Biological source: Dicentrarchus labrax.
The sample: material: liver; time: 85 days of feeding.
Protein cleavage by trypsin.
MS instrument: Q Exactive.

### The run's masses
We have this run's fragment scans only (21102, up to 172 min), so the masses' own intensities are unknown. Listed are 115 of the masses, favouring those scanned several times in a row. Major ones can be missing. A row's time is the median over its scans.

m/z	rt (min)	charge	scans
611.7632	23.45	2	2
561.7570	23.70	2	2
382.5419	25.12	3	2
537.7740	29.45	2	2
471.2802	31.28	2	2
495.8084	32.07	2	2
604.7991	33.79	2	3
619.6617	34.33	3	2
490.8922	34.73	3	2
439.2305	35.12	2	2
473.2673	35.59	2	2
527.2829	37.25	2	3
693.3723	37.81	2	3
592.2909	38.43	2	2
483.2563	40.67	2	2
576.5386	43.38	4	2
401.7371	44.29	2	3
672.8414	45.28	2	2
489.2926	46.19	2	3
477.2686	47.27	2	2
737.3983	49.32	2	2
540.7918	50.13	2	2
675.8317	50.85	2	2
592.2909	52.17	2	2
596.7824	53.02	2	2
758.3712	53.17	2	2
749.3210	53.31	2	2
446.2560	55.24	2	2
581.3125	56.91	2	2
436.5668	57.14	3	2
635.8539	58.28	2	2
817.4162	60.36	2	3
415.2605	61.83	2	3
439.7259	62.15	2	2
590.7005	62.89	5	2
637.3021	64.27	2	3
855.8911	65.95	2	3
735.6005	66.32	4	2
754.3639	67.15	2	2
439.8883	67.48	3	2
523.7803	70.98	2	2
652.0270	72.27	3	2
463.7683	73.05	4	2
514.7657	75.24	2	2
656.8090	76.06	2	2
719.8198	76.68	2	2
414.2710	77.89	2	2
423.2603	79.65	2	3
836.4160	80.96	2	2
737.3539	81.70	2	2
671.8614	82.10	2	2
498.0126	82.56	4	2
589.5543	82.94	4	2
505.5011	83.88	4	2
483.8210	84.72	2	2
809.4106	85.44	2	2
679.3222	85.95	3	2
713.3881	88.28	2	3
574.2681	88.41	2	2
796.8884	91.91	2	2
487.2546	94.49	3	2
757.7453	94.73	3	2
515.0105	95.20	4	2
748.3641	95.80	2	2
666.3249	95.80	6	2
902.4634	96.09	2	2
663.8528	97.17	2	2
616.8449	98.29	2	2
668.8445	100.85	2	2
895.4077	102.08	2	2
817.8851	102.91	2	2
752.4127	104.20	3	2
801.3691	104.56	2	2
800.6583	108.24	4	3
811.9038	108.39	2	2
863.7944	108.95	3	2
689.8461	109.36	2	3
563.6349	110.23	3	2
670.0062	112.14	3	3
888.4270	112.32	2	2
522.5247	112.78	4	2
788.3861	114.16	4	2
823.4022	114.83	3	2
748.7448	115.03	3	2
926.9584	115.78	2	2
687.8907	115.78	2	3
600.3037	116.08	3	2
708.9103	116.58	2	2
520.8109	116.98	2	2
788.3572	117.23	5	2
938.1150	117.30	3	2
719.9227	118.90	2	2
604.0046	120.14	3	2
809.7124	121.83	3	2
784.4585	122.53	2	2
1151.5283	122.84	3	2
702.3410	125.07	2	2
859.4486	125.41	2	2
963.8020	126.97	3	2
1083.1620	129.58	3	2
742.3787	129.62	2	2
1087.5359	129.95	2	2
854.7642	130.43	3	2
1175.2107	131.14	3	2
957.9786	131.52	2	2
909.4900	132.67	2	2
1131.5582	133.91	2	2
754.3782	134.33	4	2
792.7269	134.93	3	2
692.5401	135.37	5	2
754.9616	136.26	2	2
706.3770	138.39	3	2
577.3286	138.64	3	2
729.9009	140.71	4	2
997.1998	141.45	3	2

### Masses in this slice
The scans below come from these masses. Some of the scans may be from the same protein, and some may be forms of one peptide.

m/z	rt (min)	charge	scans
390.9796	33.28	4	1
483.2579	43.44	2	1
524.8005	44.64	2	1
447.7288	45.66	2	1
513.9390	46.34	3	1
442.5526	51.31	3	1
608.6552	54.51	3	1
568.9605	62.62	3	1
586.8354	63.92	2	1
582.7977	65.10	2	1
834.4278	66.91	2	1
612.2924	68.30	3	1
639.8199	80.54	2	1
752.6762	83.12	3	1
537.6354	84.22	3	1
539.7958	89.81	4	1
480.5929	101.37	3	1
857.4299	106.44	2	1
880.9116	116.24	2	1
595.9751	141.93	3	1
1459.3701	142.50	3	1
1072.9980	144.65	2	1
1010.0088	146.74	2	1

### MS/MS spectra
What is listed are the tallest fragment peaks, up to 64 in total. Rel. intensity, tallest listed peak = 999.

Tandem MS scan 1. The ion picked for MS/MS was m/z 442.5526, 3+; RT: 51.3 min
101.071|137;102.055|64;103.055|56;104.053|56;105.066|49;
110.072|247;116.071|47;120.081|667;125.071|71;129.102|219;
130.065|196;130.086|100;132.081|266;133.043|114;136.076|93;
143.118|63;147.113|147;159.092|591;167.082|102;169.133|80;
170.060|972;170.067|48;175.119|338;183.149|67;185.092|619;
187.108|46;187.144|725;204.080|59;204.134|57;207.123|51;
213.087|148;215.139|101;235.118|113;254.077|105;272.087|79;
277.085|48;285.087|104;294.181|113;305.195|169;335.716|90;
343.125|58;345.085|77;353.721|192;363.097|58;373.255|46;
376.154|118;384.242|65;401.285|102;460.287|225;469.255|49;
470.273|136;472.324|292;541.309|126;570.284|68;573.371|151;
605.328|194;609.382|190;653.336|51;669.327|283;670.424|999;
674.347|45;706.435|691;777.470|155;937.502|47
Top hit: WDSC[Carbamidomethyl]APHALLR (confidence 0.99)
Peak labels: 706.44 is y6+; 159.09 is imm(W); 175.12 is y1+; 472.32 is y4+; 110.07 is imm(H); 353.72 is y6++; 609.38 is y5+; 305.20 is y5++; 777.47 is y7+; 133.04 is imm(C(cam)); 401.29 is y3+; 345.09 is DSC[Carbamidomethyl]-H2O internal; 570.28 is y10++; 363.10 is DSC[Carbamidomethyl] internal; 469.26 is y8++; 937.50 is y8+
Further peaks fit a co-eluting peptide: DPPLSVVR [z=2] - 213.09 is b2+; 373.26 is y3+; 460.29 is y4+; 573.37 is y5+; 670.42 is y6+

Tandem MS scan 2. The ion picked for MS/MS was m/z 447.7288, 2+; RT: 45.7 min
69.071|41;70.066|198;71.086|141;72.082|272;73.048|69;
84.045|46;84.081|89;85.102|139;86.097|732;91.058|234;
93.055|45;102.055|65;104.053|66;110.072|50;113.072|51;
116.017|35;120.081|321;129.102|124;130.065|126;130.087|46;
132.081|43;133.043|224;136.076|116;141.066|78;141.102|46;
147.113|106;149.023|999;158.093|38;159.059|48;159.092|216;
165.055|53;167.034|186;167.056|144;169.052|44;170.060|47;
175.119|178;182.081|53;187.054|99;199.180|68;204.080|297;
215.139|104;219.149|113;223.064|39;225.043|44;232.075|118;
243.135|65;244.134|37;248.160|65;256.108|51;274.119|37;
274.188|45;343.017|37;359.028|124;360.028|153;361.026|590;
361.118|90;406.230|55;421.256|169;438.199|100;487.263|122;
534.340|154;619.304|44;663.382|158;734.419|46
Top hit: C[Carbamidomethyl]AEIFVR (confidence 0.99)
Peak labels: 86.10 is imm(L/I); 120.08 is imm(F); 204.08 is a2+; 72.08 is imm(V); 133.04 is a1+; 175.12 is y1+; 421.26 is y3+; 663.38 is y5+; 534.34 is y4+; 232.08 is b2+; 361.12 is b3+; 102.06 is imm(E); 84.05 is imm(E-H2O); 734.42 is y6+; 274.19 is y2+; 158.09 is y1-NH3+

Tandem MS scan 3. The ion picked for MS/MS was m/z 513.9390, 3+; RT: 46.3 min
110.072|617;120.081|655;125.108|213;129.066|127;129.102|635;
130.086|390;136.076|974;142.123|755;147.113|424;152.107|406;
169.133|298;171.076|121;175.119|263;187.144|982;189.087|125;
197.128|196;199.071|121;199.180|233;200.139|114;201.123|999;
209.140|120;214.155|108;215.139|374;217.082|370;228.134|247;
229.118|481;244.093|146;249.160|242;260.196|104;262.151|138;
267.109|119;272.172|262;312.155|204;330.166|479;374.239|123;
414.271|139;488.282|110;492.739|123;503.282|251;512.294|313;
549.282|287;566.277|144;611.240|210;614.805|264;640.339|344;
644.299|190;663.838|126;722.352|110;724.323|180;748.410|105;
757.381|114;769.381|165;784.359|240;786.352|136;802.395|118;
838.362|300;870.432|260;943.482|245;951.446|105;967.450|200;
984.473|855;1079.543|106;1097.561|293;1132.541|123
Top hit: LTDIINTEHENIK (confidence 0.99)
Peak labels: 187.14 is a2+; 984.47 is y8+; 129.10 is y1-H2O+; 110.07 is imm(H); 330.17 is b3+; 147.11 is y1+; 130.09 is y1-NH3+; 215.14 is b2+; 640.34 is y5+; 1097.56 is y9+; 549.28 is y9++; 870.43 is y7+; 503.28 is y4+; 312.16 is b3-H2O+; 967.45 is y8-NH3+; 197.13 is b2-H2O+; 769.38 is y6+; 492.74 is y8++; 374.24 is y3+; 1079.54 is y9-H2O+; 260.20 is y2+

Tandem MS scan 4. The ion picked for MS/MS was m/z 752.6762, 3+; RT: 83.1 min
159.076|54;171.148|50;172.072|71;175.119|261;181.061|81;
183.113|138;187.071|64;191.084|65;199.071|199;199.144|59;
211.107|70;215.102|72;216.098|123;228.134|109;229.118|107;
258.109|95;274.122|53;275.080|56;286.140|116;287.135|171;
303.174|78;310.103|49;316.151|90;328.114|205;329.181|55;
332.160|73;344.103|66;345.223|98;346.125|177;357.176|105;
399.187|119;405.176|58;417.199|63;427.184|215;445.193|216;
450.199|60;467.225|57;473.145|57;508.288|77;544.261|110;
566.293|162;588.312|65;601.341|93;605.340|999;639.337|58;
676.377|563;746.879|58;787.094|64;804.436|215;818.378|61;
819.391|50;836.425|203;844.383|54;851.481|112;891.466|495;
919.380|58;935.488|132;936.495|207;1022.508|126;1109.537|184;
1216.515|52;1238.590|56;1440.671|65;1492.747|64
Top hit: ESEVVLC[Carbamidomethyl]GGSESMSQAPYAVR (confidence 0.90)
Peak labels: 605.34 is y5+; 676.38 is y6+; 891.47 is y8+; 175.12 is y1+; 445.19 is b4+; 804.44 is y7+; 427.18 is b4-H2O+; 328.11 is b3-H2O+; 199.07 is b2-H2O+; 1109.54 is y10+; 346.13 is b3+; 287.14 is SQA internal; 1022.51 is y9+; 216.10 is SQ internal; 544.26 is b5+; 229.12 is EV internal; 345.22 is y3+; 316.15 is SEV internal; 303.17 is y5++; 508.29 is y4+; 332.16 is APY internal; 211.11 is EV-H2O internal; 588.31 is y5-NH3+; 417.20 is a4+; 199.14 is VV internal; 639.34 is b6-H2O+; 1238.59 is y11+; 275.08 is C[Carbamidomethyl]GG internal; 274.12 is LC[Carbamidomethyl] internal; 1216.52 is b12-H2O+; 171.15 is VV-CO internal

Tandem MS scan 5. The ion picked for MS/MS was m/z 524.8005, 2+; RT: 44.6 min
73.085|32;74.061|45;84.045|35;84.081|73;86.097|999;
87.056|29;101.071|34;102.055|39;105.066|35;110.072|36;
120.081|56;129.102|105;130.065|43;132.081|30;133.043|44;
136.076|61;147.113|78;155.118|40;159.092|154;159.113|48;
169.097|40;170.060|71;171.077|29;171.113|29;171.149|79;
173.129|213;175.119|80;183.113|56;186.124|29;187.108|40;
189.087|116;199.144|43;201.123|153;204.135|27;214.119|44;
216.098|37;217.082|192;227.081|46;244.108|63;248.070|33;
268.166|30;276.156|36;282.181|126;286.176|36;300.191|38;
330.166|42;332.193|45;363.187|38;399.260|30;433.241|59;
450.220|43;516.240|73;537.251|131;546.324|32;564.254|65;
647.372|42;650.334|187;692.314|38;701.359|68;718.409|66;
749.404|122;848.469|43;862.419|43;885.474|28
Top hit: LSVVLSSSEK (confidence 0.99)
Peak labels: 86.10 is imm(L/I); 173.13 is a2+; 650.33 is y6+; 201.12 is b2+; 537.25 is y5+; 282.18 is b3-H2O+; 749.40 is y7+; 129.10 is y1-H2O+; 171.15 is VV-CO internal; 147.11 is y1+; 84.08 is imm(K-NH3); 183.11 is b2-H2O+; 159.11 is SV-CO internal; 450.22 is y4+; 848.47 is y8+; 199.14 is VV internal; 169.10 is SV-H2O internal; 187.11 is SV internal; 102.06 is imm(E); 363.19 is y3+; 300.19 is b3+; 286.18 is SVV internal; 276.16 is y2+; 84.05 is imm(E-H2O); 399.26 is b4+; 268.17 is SVV-H2O internal
Further peaks fit a co-eluting peptide: SEIATLTGAGK [z=2] - 204.14 is y2+; 217.08 is b2+; 330.17 is b3+; 332.19 is y4+; 433.24 is y5+; 546.32 is y6+; 647.37 is y7+; 718.41 is y8+

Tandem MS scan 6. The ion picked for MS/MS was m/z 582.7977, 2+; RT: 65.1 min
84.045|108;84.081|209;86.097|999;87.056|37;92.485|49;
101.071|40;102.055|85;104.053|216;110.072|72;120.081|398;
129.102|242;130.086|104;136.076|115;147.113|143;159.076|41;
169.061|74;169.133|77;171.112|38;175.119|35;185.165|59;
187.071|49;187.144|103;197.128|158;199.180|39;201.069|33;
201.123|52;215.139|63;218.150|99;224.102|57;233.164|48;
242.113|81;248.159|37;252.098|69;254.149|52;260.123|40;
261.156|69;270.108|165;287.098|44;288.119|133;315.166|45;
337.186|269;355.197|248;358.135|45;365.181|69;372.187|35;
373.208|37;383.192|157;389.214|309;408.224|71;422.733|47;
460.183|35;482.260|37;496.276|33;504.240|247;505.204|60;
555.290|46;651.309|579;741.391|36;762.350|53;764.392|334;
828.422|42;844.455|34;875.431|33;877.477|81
Top hit: EGTLLFDGNAK (confidence 0.99)
Peak labels: 86.10 is imm(L/I); 651.31 is y6+; 120.08 is imm(F); 764.39 is y7+; 389.21 is y4+; 504.24 is y5+; 129.10 is y1-H2O+; 84.08 is imm(K-NH3); 270.11 is b3-H2O+; 197.13 is TL-H2O internal; 383.19 is b4-H2O+; 147.11 is y1+; 288.12 is b3+; 84.05 is imm(E-H2O); 130.09 is y1-NH3+; 187.14 is TL-CO internal; 218.15 is y2+; 102.06 is a1+; 877.48 is y8+; 169.06 is b2-H2O+; 215.14 is TL internal; 201.12 is y2-NH3+; 187.07 is b2+; 315.17 is y3-NH3+; 358.14 is DGNA internal; 287.10 is DGN internal; 159.08 is a2+; 260.12 is a3+; 87.06 is imm(N); 372.19 is y4-NH3+; 496.28 is b5-H2O+

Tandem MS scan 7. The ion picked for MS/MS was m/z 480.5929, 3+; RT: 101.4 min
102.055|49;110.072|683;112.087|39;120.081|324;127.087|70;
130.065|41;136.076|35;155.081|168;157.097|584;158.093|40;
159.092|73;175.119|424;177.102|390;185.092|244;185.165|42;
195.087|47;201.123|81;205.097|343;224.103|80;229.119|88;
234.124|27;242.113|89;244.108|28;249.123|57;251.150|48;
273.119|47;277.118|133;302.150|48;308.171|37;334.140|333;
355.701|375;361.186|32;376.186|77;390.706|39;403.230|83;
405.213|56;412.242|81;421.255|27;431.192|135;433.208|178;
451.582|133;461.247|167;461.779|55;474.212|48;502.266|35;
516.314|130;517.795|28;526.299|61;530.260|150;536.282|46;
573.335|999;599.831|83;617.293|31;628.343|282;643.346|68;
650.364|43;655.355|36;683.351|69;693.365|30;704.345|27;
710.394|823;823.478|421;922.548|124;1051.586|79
Top hit: SPGFEVIHGLLDR (confidence 0.99)
Peak labels: 573.34 is y5+; 710.39 is y6+; 110.07 is imm(H); 157.10 is a2+; 175.12 is y1+; 823.48 is y7+; 177.10 is GF-CO internal; 355.70 is y6++; 205.10 is GF internal; 334.14 is GFE internal; 120.08 is imm(F); 628.34 is y11++; 185.09 is b2+; 433.21 is GFEV internal; 155.08 is PG internal; 530.26 is PGFEV internal; 431.19 is PGFE internal; 451.58 is y12+++; 277.12 is FE internal; 516.31 is y4+; 922.55 is y8+; 242.11 is b3+; 229.12 is EV internal; 403.23 is y3+; 599.83 is y10++; 201.12 is EV-CO internal; 412.24 is y7++; 224.10 is b3-H2O+; 1051.59 is y9+; 376.19 is FEV internal; 127.09 is PG-CO internal; 643.35 is PGFEVI internal; 526.30 is y9++; 249.12 is FE-CO internal; 461.78 is y8++; 102.06 is imm(E); 251.15 is IH internal; 302.15 is PGF internal; 195.09 is HG internal; 273.12 is y2-NH3+; 158.09 is y1-NH3+; 112.09 is imm(R-NH3); 308.17 is IHG internal; 617.29 is b6+; 693.37 is y6-NH3+; 421.26 is IHGL internal

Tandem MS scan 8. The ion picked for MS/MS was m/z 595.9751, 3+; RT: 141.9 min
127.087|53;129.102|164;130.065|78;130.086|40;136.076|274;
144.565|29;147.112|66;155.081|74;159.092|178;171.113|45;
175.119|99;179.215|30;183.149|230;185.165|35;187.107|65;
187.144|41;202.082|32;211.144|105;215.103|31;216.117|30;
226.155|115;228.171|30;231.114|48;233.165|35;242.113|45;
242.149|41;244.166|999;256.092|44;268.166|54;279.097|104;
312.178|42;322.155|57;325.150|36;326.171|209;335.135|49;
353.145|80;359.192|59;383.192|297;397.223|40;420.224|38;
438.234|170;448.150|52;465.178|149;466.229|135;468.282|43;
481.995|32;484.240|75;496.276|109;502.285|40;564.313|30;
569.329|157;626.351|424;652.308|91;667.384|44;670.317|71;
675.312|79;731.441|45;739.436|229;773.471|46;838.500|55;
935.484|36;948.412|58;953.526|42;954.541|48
Top hit: EGSPIWYDVIGPLDPK (confidence 0.99)
Peak labels: 244.17 is y2+; 626.35 is y6+; 383.19 is GPLD internal; 136.08 is imm(Y); 183.15 is PI-CO internal; 739.44 is y7+; 326.17 is PLD internal; 159.09 is imm(W); 129.10 is y1-H2O+; 569.33 is y5+; 465.18 is WYD internal; 466.23 is b5-H2O+; 226.16 is y2-H2O+; 211.14 is PI internal; 279.10 is YD internal; 652.31 is b6-H2O+; 353.15 is b4-H2O+; 675.31 is PIWYD internal; 484.24 is b5+; 155.08 is GP internal; 670.32 is b6+; 147.11 is y1+; 187.11 is DV-CO internal; 359.19 is y3+; 948.41 is b8+; 838.50 is y8+; 268.17 is IGP internal; 127.09 is GP-CO internal; 242.11 is GSP internal; 171.11 is IG internal; 256.09 is b3-H2O+; 953.53 is y9+; 130.09 is y1-NH3+; 397.22 is PIW internal; 215.10 is DV internal

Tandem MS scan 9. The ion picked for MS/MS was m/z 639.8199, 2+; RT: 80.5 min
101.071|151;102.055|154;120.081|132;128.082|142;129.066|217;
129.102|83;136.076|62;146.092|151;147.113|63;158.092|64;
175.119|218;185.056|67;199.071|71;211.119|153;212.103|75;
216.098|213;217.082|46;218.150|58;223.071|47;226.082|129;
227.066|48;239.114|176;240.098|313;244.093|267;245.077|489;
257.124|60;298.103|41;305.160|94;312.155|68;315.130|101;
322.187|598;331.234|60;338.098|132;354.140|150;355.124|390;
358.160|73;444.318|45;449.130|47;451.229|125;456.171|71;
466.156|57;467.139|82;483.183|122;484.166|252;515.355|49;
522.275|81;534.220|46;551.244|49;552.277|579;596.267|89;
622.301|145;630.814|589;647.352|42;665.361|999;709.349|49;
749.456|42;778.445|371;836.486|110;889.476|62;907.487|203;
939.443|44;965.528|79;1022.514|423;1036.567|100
Top hit: QQDEILTEFR (confidence 0.99)
Peak labels: 665.36 is y5+; 322.19 is y2+; 630.81 is prec-H2O++; 552.28 is y4+; 245.08 is DE internal; 1022.51 is y8+; 355.12 is b3-NH3+; 778.45 is y6+; 240.10 is b2-NH3+; 244.09 is QD internal; 484.17 is b4-NH3+; 175.12 is y1+; 216.10 is QD-CO internal; 907.49 is y7+; 239.11 is b2-H2O+; 102.06 is imm(E); 101.07 is a1+; 354.14 is b3-H2O+; 120.08 is imm(F); 451.23 is y3+; 483.18 is b4-H2O+; 305.16 is y2-NH3+; 596.27 is b5-H2O+; 358.16 is DEI internal; 158.09 is y1-NH3+; 889.48 is y7-H2O+; 257.12 is b2+; 709.35 is b6-H2O+; 227.07 is DE-H2O internal; 217.08 is DE-CO internal; 939.44 is b8-H2O+; 647.35 is y5-H2O+

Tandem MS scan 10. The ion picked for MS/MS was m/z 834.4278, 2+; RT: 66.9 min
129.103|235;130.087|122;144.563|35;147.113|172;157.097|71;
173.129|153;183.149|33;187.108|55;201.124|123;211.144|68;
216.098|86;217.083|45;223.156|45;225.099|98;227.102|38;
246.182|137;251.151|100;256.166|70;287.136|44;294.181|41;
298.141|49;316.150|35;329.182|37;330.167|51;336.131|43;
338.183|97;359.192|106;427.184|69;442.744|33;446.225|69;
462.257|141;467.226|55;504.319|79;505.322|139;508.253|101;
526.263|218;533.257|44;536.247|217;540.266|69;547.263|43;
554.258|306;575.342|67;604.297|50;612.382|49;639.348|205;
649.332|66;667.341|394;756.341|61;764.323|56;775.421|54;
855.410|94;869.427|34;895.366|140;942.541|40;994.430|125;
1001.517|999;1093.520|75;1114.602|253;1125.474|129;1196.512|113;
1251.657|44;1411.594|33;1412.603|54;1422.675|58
Top hit: SLESHLPEAELSEVK (confidence 0.99)
Peak labels: 1001.52 is y9+; 667.34 is b6+; 554.26 is b5+; 1114.60 is y10+; 129.10 is y1-H2O+; 526.26 is a5+; 536.25 is b5-H2O+; 639.35 is a6+; 147.11 is y1+; 173.13 is a2+; 462.26 is y4+; 246.18 is y2+; 201.12 is b2+; 130.09 is y1-NH3+; 251.15 is HL internal; 225.10 is SH internal; 338.18 is SHL internal; 1093.52 is b10+; 540.27 is PEAEL internal; 427.18 is PEAE internal; 211.14 is LP internal; 575.34 is y5+; 649.33 is b6-H2O+; 1422.68 is b13+; 467.23 is LESH internal; 775.42 is y7+; 330.17 is b3+; 298.14 is PEA internal; 217.08 is ES internal; 223.16 is HL-CO internal; 1251.66 is y11+; 547.26 is b10++; 227.10 is PE internal; 316.15 is SEV internal; 183.15 is LP-CO internal
Further peaks fit a co-eluting peptide: GVVSQAMVMC[Carbamidomethyl]ASSPDK [z=2] - 157.10 is b2+; 256.17 is b3+; 359.19 is y3+; 446.23 is y4+; 533.26 is y5+; 604.30 is y6+; 764.32 is y7+; 895.37 is y8+; 994.43 is y9+; 1125.47 is y10+; 1196.51 is y11+

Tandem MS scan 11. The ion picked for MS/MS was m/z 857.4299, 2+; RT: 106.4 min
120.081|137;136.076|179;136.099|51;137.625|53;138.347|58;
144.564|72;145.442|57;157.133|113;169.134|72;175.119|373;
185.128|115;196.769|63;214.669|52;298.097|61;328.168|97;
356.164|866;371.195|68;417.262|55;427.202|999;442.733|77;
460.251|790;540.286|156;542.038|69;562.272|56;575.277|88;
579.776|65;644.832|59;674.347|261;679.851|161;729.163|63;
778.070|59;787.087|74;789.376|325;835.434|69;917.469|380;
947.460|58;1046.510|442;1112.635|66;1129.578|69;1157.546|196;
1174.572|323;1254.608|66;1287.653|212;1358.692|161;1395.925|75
Top hit: PLTC[Carbamidomethyl]DTSMHIRQVR (confidence 0.25); or QSSAFGSPQRQAFFR (confidence 0.10); or something else (confidence 0.65)
More than one peptide fits the precursor and some of the fragments.
Peak labels for the first candidate: 175.12 is y1+

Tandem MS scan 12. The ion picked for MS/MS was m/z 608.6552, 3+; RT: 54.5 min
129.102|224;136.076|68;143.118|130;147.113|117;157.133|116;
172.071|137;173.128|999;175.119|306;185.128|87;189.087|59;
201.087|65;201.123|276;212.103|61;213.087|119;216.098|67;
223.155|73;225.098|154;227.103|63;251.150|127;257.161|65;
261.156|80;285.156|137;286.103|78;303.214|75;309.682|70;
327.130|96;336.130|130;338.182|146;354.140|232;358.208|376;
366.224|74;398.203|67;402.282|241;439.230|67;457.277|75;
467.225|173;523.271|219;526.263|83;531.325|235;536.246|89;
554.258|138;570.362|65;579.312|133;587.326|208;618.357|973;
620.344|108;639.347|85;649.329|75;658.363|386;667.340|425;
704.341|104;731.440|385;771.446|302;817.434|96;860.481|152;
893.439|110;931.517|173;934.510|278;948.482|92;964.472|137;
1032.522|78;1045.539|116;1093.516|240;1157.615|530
Relative to scan 10, the neutral mass is about 156.10 Da heavier. The peaks in common include scan 10's b2+, b5+, b6+ and b10+. Shifted by that mass: that scan's y1+ to 303.21 (y2+ here), y2+ to 402.28 (y3+ here), y4+ to 618.36 (y5+ here), y5+ to 731.44 (y6+ here), y7+ to 931.52 (y8+ here).
Top hit: SLESHLPEAELSEVKR (confidence 0.98)
Peak labels: 173.13 is a2+; 618.36 is y5+; 1157.62 is y10+; 667.34 is b6+; 731.44 is y6+; 175.12 is y1+; 201.12 is b2+; 402.28 is y3+; 1093.52 is b10+; 531.33 is y4+; 354.14 is ESH internal; 467.23 is LESH internal; 931.52 is y8+; 225.10 is SH internal; 860.48 is y7+; 338.18 is SHL internal; 554.26 is b5+; 964.47 is b9+; 579.31 is y10++; 336.13 is ESH-H2O internal; 251.15 is HL internal; 893.44 is b8+; 536.25 is b5-H2O+; 639.35 is a6+; 526.26 is a5+; 649.33 is b6-H2O+; 303.21 is y2+; 366.22 is y6++; 223.16 is HL-CO internal; 309.68 is y5++; 201.09 is EA internal; 257.16 is y4-H2O++; 227.10 is PE internal

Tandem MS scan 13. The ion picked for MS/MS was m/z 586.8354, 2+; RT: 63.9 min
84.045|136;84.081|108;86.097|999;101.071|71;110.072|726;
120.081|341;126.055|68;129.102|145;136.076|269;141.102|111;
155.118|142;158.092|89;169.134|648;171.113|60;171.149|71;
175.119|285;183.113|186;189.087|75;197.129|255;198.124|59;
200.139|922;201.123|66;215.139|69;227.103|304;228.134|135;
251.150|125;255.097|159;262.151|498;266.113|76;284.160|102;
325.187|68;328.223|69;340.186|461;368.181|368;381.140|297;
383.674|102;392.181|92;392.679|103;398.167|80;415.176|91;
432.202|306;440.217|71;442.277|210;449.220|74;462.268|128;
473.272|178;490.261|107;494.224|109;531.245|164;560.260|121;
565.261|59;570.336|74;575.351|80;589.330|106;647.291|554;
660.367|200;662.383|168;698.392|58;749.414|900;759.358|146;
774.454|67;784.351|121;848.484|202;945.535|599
Top hit: NLPVSSLTVSR (confidence 0.99)
Peak labels: 86.10 is imm(L/I); 200.14 is a2+; 749.41 is y7+; 945.54 is y9+; 262.15 is y2+; 175.12 is y1+; 848.48 is y8+; 473.27 is y9++; 662.38 is y6+; 228.13 is b2+; 462.27 is y4+; 284.16 is PVS internal; 158.09 is y1-NH3+; 575.35 is y5+; 325.19 is b3+

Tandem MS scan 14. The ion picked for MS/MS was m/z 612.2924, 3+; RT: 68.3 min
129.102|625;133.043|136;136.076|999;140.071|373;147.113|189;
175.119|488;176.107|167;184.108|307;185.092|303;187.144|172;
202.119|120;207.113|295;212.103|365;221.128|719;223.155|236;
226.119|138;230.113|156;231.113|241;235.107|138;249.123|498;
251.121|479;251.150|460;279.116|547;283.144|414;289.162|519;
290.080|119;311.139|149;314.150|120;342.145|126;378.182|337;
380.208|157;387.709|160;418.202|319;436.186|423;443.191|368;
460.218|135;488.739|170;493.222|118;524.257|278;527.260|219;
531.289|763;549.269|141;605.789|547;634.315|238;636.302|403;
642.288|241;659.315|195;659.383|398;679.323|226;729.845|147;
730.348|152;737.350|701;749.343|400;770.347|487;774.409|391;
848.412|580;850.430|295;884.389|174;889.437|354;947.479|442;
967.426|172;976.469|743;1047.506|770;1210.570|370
Top hit: HLFEDQNTLTSIC[Carbamidomethyl]EK (confidence 0.99)
Peak labels: 1047.51 is y9-H2O+; 737.35 is y6+; 129.10 is y1-H2O+; 770.35 is b6+; 251.15 is b2+; 436.19 is y3+; 636.30 is y5+; 850.43 is y7+; 524.26 is y9-H2O++; 642.29 is b5+; 223.16 is a2+; 527.26 is b4+; 147.11 is y1+; 884.39 is b7+; 967.43 is b8-H2O+; 380.21 is b3-H2O+; 549.27 is y4+; 133.04 is imm(C(cam)); 493.22 is b8++

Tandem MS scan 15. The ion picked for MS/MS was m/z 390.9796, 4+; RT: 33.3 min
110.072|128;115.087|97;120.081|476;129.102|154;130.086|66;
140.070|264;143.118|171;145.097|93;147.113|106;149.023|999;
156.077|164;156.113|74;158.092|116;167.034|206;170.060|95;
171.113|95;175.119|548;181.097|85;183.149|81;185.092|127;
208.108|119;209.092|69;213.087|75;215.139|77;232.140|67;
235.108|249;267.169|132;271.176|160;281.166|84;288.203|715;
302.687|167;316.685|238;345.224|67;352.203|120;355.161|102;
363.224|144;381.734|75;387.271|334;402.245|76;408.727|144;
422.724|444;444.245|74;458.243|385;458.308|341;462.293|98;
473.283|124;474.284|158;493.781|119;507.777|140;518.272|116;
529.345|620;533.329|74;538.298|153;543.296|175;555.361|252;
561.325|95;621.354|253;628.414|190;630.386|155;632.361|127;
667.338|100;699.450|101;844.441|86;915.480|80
Top hit: ETAAVRPHAVAAVLR (confidence 0.99)
Peak labels: 288.20 is y2+; 529.35 is y5+; 175.12 is y1+; 422.72 is b8-H2O++; 458.24 is b9-H2O++; 458.31 is y4+; 387.27 is y3+; 628.41 is y6+; 543.30 is b11-H2O++; 143.12 is AV-CO internal; 271.18 is y2-NH3+; 630.39 is y12++; 507.78 is b10-H2O++; 110.07 is imm(H); 158.09 is y1-NH3+; 355.16 is b4-H2O+; 699.45 is y7+; 171.11 is AV internal; 844.44 is b8-H2O+; 915.48 is b9-H2O+; 213.09 is b2-H2O+

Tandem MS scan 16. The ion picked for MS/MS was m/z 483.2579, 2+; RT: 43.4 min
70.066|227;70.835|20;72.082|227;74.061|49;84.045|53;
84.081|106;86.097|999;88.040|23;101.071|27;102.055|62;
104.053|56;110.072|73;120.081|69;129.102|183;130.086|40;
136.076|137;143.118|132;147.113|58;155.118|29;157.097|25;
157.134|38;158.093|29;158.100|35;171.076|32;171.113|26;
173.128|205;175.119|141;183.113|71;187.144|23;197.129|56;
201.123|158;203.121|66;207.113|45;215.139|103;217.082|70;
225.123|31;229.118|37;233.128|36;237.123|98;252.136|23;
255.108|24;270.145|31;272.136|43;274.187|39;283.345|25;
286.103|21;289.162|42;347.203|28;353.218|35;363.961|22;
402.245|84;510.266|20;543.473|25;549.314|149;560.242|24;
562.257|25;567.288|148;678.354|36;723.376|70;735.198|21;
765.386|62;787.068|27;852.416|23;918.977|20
Top hit: LSSEFINR (confidence 0.99)
Peak labels: 86.10 is imm(L/I); 173.13 is a2+; 201.12 is b2+; 549.31 is y4+; 175.12 is y1+; 402.25 is y3+; 183.11 is b2-H2O+; 217.08 is SE internal; 120.08 is imm(F); 102.06 is imm(E); 765.39 is y6+; 84.05 is imm(E-H2O); 272.14 is y2-NH3+; 289.16 is y2+; 678.35 is y5+; 270.15 is b3-H2O+; 158.09 is y1-NH3+; 852.42 is y7+

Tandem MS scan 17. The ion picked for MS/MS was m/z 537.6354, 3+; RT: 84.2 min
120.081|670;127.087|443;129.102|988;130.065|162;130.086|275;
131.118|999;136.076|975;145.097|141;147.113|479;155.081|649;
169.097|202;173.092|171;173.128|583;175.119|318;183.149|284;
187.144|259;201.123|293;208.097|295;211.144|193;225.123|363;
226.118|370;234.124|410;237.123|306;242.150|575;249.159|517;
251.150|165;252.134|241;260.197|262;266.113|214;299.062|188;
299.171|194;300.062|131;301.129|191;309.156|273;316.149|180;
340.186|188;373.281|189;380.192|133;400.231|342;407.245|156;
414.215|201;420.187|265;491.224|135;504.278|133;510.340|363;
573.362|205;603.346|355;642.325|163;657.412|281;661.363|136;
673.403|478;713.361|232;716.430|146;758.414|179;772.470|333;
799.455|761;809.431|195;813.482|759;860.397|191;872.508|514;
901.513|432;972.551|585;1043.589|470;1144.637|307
Top hit: LQGPATAAEVYHILK (confidence 0.99)
Peak labels: 129.10 is y1-H2O+; 136.08 is imm(Y); 972.55 is y8+; 242.15 is b2+; 147.11 is y1+; 673.40 is y5+; 1043.59 is y9+; 901.51 is y7+; 226.12 is GPA internal; 225.12 is b2-NH3+; 510.34 is y4+; 772.47 is y6+; 1144.64 is y10+; 130.09 is y1-NH3+; 260.20 is y2+; 187.14 is y3++; 414.22 is YHI internal; 299.17 is b3+; 373.28 is y3+

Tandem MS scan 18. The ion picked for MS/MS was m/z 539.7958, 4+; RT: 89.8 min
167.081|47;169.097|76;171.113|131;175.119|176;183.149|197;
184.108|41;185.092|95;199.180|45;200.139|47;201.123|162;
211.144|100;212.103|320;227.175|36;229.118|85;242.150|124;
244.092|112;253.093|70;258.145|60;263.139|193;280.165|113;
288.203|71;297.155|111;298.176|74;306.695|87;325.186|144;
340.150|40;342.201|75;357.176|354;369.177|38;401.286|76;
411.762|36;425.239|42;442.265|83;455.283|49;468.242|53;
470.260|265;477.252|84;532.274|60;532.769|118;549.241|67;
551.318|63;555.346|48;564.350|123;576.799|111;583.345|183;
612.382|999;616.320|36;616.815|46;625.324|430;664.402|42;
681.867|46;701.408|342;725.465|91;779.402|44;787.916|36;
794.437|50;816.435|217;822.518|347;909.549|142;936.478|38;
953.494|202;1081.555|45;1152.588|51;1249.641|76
Top hit: IQDILPNLPAQHDHYLLR (confidence 0.99)
Peak labels: 625.32 is y10++; 357.18 is b3+; 701.41 is y5+; 212.10 is PN internal; 470.26 is b4+; 816.44 is y6+; 953.49 is y7+; 183.15 is LP-CO internal; 583.35 is b5+; 175.12 is y1+; 201.12 is DI-CO internal; 325.19 is LPN internal; 242.15 is b2+; 564.35 is y4+; 532.77 is y8-NH3++; 244.09 is QD internal; 576.80 is y9++; 297.16 is PAQ internal; 211.14 is LP internal; 229.12 is DI internal; 477.25 is y7++; 442.27 is a4+; 401.29 is y3+; 1249.64 is y10+; 169.10 is PA internal; 342.20 is DIL internal; 288.20 is y2+; 253.09 is HD internal; 549.24 is PAQHD internal; 532.27 is y8-H2O++; 468.24 is y7-H2O++; 1152.59 is y9+; 794.44 is b7+; 555.35 is a5+; 616.82 is y10-NH3++; 681.87 is y11++; 1081.56 is y8+; 199.18 is IL-CO internal; 184.11 is PN-CO internal; 340.15 is b3-NH3+; 227.18 is IL internal; 616.32 is y10-H2O++

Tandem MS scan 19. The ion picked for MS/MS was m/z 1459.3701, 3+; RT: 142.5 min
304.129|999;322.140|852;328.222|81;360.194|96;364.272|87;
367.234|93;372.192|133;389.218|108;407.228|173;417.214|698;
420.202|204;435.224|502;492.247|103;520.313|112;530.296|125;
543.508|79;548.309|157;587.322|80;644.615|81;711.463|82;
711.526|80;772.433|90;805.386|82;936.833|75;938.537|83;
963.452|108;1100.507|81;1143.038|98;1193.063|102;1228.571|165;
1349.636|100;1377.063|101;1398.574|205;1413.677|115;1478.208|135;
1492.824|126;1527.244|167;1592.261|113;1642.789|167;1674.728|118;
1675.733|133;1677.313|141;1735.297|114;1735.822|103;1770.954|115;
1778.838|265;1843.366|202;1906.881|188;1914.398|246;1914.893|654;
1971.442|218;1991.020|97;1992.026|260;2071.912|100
Top hit: none found

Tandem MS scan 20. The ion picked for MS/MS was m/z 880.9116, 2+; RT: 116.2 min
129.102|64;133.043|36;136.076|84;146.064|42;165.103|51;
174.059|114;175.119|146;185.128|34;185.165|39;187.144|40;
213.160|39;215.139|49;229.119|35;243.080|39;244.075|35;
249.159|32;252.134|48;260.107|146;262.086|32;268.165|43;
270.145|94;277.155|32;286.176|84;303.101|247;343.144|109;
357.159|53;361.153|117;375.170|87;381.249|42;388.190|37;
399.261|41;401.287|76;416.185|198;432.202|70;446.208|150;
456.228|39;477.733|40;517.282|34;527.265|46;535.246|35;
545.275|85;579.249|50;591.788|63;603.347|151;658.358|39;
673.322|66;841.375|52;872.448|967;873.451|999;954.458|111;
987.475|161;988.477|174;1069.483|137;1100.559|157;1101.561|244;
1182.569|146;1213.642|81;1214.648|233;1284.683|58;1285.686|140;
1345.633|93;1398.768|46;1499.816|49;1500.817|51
Top hit: unassigned

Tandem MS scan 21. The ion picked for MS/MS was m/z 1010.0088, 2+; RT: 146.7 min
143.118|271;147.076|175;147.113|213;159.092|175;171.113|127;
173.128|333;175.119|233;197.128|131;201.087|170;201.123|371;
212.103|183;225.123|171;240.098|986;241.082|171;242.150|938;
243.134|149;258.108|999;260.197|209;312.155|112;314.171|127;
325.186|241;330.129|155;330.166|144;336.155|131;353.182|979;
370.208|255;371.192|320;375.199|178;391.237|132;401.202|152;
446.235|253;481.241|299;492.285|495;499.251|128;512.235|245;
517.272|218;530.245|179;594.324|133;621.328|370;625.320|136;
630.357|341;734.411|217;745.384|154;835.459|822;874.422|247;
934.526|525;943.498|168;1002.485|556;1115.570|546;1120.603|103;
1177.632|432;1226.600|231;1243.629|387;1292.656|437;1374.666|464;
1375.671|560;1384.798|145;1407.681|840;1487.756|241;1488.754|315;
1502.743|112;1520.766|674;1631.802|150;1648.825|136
Top hit: EQLQLDDGWVTLETMLK (confidence 0.99)
Peak labels: 258.11 is b2+; 240.10 is b2-H2O+; 353.18 is b3-H2O+; 242.15 is QL internal; 1407.68 is y12+; 835.46 is y7+; 1520.77 is y13+; 934.53 is y8+; 492.29 is y4+; 1292.66 is y11+; 1177.63 is y10+; 201.12 is VT internal; 621.33 is y5+; 173.13 is VT-CO internal; 371.19 is b3+; 481.24 is b4-H2O+; 370.21 is QLQ internal; 734.41 is y6+; 147.11 is y1+; 260.20 is y2+; 159.09 is imm(W); 225.12 is LE-H2O internal; 241.08 is b2-NH3+; 1631.80 is y14-NH3+; 243.13 is LE internal; 1648.83 is y14+; 594.32 is b5-H2O+; 391.24 is y3+; 499.25 is b4+; 1502.74 is y13-H2O+; 1120.60 is y9+

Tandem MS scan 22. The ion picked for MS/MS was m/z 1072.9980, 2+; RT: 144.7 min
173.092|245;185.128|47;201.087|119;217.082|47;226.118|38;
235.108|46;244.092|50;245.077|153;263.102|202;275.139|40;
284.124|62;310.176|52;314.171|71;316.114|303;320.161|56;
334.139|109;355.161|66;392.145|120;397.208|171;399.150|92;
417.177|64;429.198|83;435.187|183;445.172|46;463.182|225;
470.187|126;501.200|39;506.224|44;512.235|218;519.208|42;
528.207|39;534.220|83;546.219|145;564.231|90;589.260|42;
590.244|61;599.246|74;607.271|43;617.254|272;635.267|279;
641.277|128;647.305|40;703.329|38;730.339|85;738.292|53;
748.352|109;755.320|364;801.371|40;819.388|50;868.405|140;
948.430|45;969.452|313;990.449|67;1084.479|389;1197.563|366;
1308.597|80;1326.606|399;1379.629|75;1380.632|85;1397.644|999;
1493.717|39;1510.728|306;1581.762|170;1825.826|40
Top hit: none found

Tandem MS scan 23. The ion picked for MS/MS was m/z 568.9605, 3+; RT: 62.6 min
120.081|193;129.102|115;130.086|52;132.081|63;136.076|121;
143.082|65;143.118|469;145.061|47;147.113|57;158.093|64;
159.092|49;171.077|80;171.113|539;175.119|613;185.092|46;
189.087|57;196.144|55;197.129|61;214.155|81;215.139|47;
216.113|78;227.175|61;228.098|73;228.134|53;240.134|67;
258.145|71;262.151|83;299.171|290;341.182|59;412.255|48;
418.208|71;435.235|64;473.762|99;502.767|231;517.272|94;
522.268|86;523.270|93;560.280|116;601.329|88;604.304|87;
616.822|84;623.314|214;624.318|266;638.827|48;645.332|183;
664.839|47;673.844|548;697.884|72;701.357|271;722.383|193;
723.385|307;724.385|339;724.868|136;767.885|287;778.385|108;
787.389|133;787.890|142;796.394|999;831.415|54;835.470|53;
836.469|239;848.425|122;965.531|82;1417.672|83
Top hit: IGSTGGLDRFPSGGLDR (confidence 0.99)
Peak labels: 796.39 is y16++; 175.12 is y1+; 673.84 is y13++; 171.11 is b2+; 143.12 is a2+; 767.89 is y15++; 623.31 is b13++; 120.08 is imm(F); 645.33 is y12++; 787.89 is y16-H2O++ isotope; 787.39 is y16-H2O++; 848.43 is y8+; 560.28 is y10++; 517.27 is y5+; 604.30 is y6+; 616.82 is y11++; 171.08 is ST-H2O internal; 258.15 is b3+; 240.13 is b3-H2O+; 158.09 is y1-NH3+; 341.18 is b4-H2O+; 189.09 is ST internal; 228.13 is GGL internal; 664.84 is y13-H2O++; 145.06 is GS internal; 185.09 is PS internal

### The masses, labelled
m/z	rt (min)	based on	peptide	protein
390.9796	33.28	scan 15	ETAAVRPHAVAAVLR	farsb
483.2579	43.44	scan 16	LSSEFINR	farsb
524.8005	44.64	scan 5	LSVVLSSSEK	inpp1
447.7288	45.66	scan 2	C[Carbamidomethyl]AEIFVR	farsb
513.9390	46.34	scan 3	LTDIINTEHENIK	Glycerol-3-phosphate dehydrogenase [NAD(+)] (A0A8C4DM40)
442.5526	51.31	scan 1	WDSC[Carbamidomethyl]APHALLR	inpp1
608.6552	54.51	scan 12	SLESHLPEAELSEVKR	upb1
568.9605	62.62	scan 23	IGSTGGLDRFPSGGLDR	hnrnpm
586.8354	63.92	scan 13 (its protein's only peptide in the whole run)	NLPVSSLTVSR	mrps27 (rests on one peptide)
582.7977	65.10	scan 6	EGTLLFDGNAK	ssb
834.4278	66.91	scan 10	SLESHLPEAELSEVK	upb1
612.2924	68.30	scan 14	HLFEDQNTLTSIC[Carbamidomethyl]EK	Exportin-2 (A0A8C4HZ24)
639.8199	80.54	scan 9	QQDEILTEFR	sec14l7
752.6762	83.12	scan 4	ESEVVLC[Carbamidomethyl]GGSESMSQAPYAVR	acaa2
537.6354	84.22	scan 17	LQGPATAAEVYHILK	Glycerol-3-phosphate dehydrogenase [NAD(+)] (A0A8C4DM40)
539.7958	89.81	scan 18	IQDILPNLPAQHDHYLLR	sec14l7
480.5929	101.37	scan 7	SPGFEVIHGLLDR	farsb
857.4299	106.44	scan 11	PLTC[Carbamidomethyl]DTSMHIRQVR (only a guess)	-
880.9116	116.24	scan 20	not assigned	-
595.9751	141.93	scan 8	EGSPIWYDVIGPLDPK	sec14l7
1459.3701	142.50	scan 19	not assigned	-
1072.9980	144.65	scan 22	not assigned	-
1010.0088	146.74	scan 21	EQLQLDDGWVTLETMLK	ssb

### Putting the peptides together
- Scans 1 and 5: 2 peptides of Inositol polyphosphate 1-phosphatase (inpp1, A0A8C4GEQ8). These scans cover residues 244-253 and 300-310 of its 377 residues.
- Scans 2, 7, 15 and 16: 4 peptides of Elongation factor 1-beta (farsb, A0A8C4H412). These scans cover residues 114-128, 310-317, 506-518 and 548-554 of its 848 residues.
- Scans 3 and 17: 2 peptides of Glycerol-3-phosphate dehydrogenase [NAD(+)] (LOC127367459, A0A8C4DM40). These scans cover residues 51-63 and 299-313 of its 351 residues.
- Scans 6 and 21: 2 peptides of Small RNA binding exonuclease protection factor La (ssb, A0A8C4IQ95). These scans cover residues 36-52 and 269-279 of its 398 residues.
- Scans 8, 9 and 18: 3 peptides of SEC14-like protein 2 (sec14l7, A0A8C4DZT9). These scans cover residues 11-20, 23-40 and 95-110 of its 399 residues.
- Scans 10 and 12: 2 peptides of Beta-ureidopropionase (upb1, A0A8C4EA78). These scans cover residues 12-27 of its 383 residues.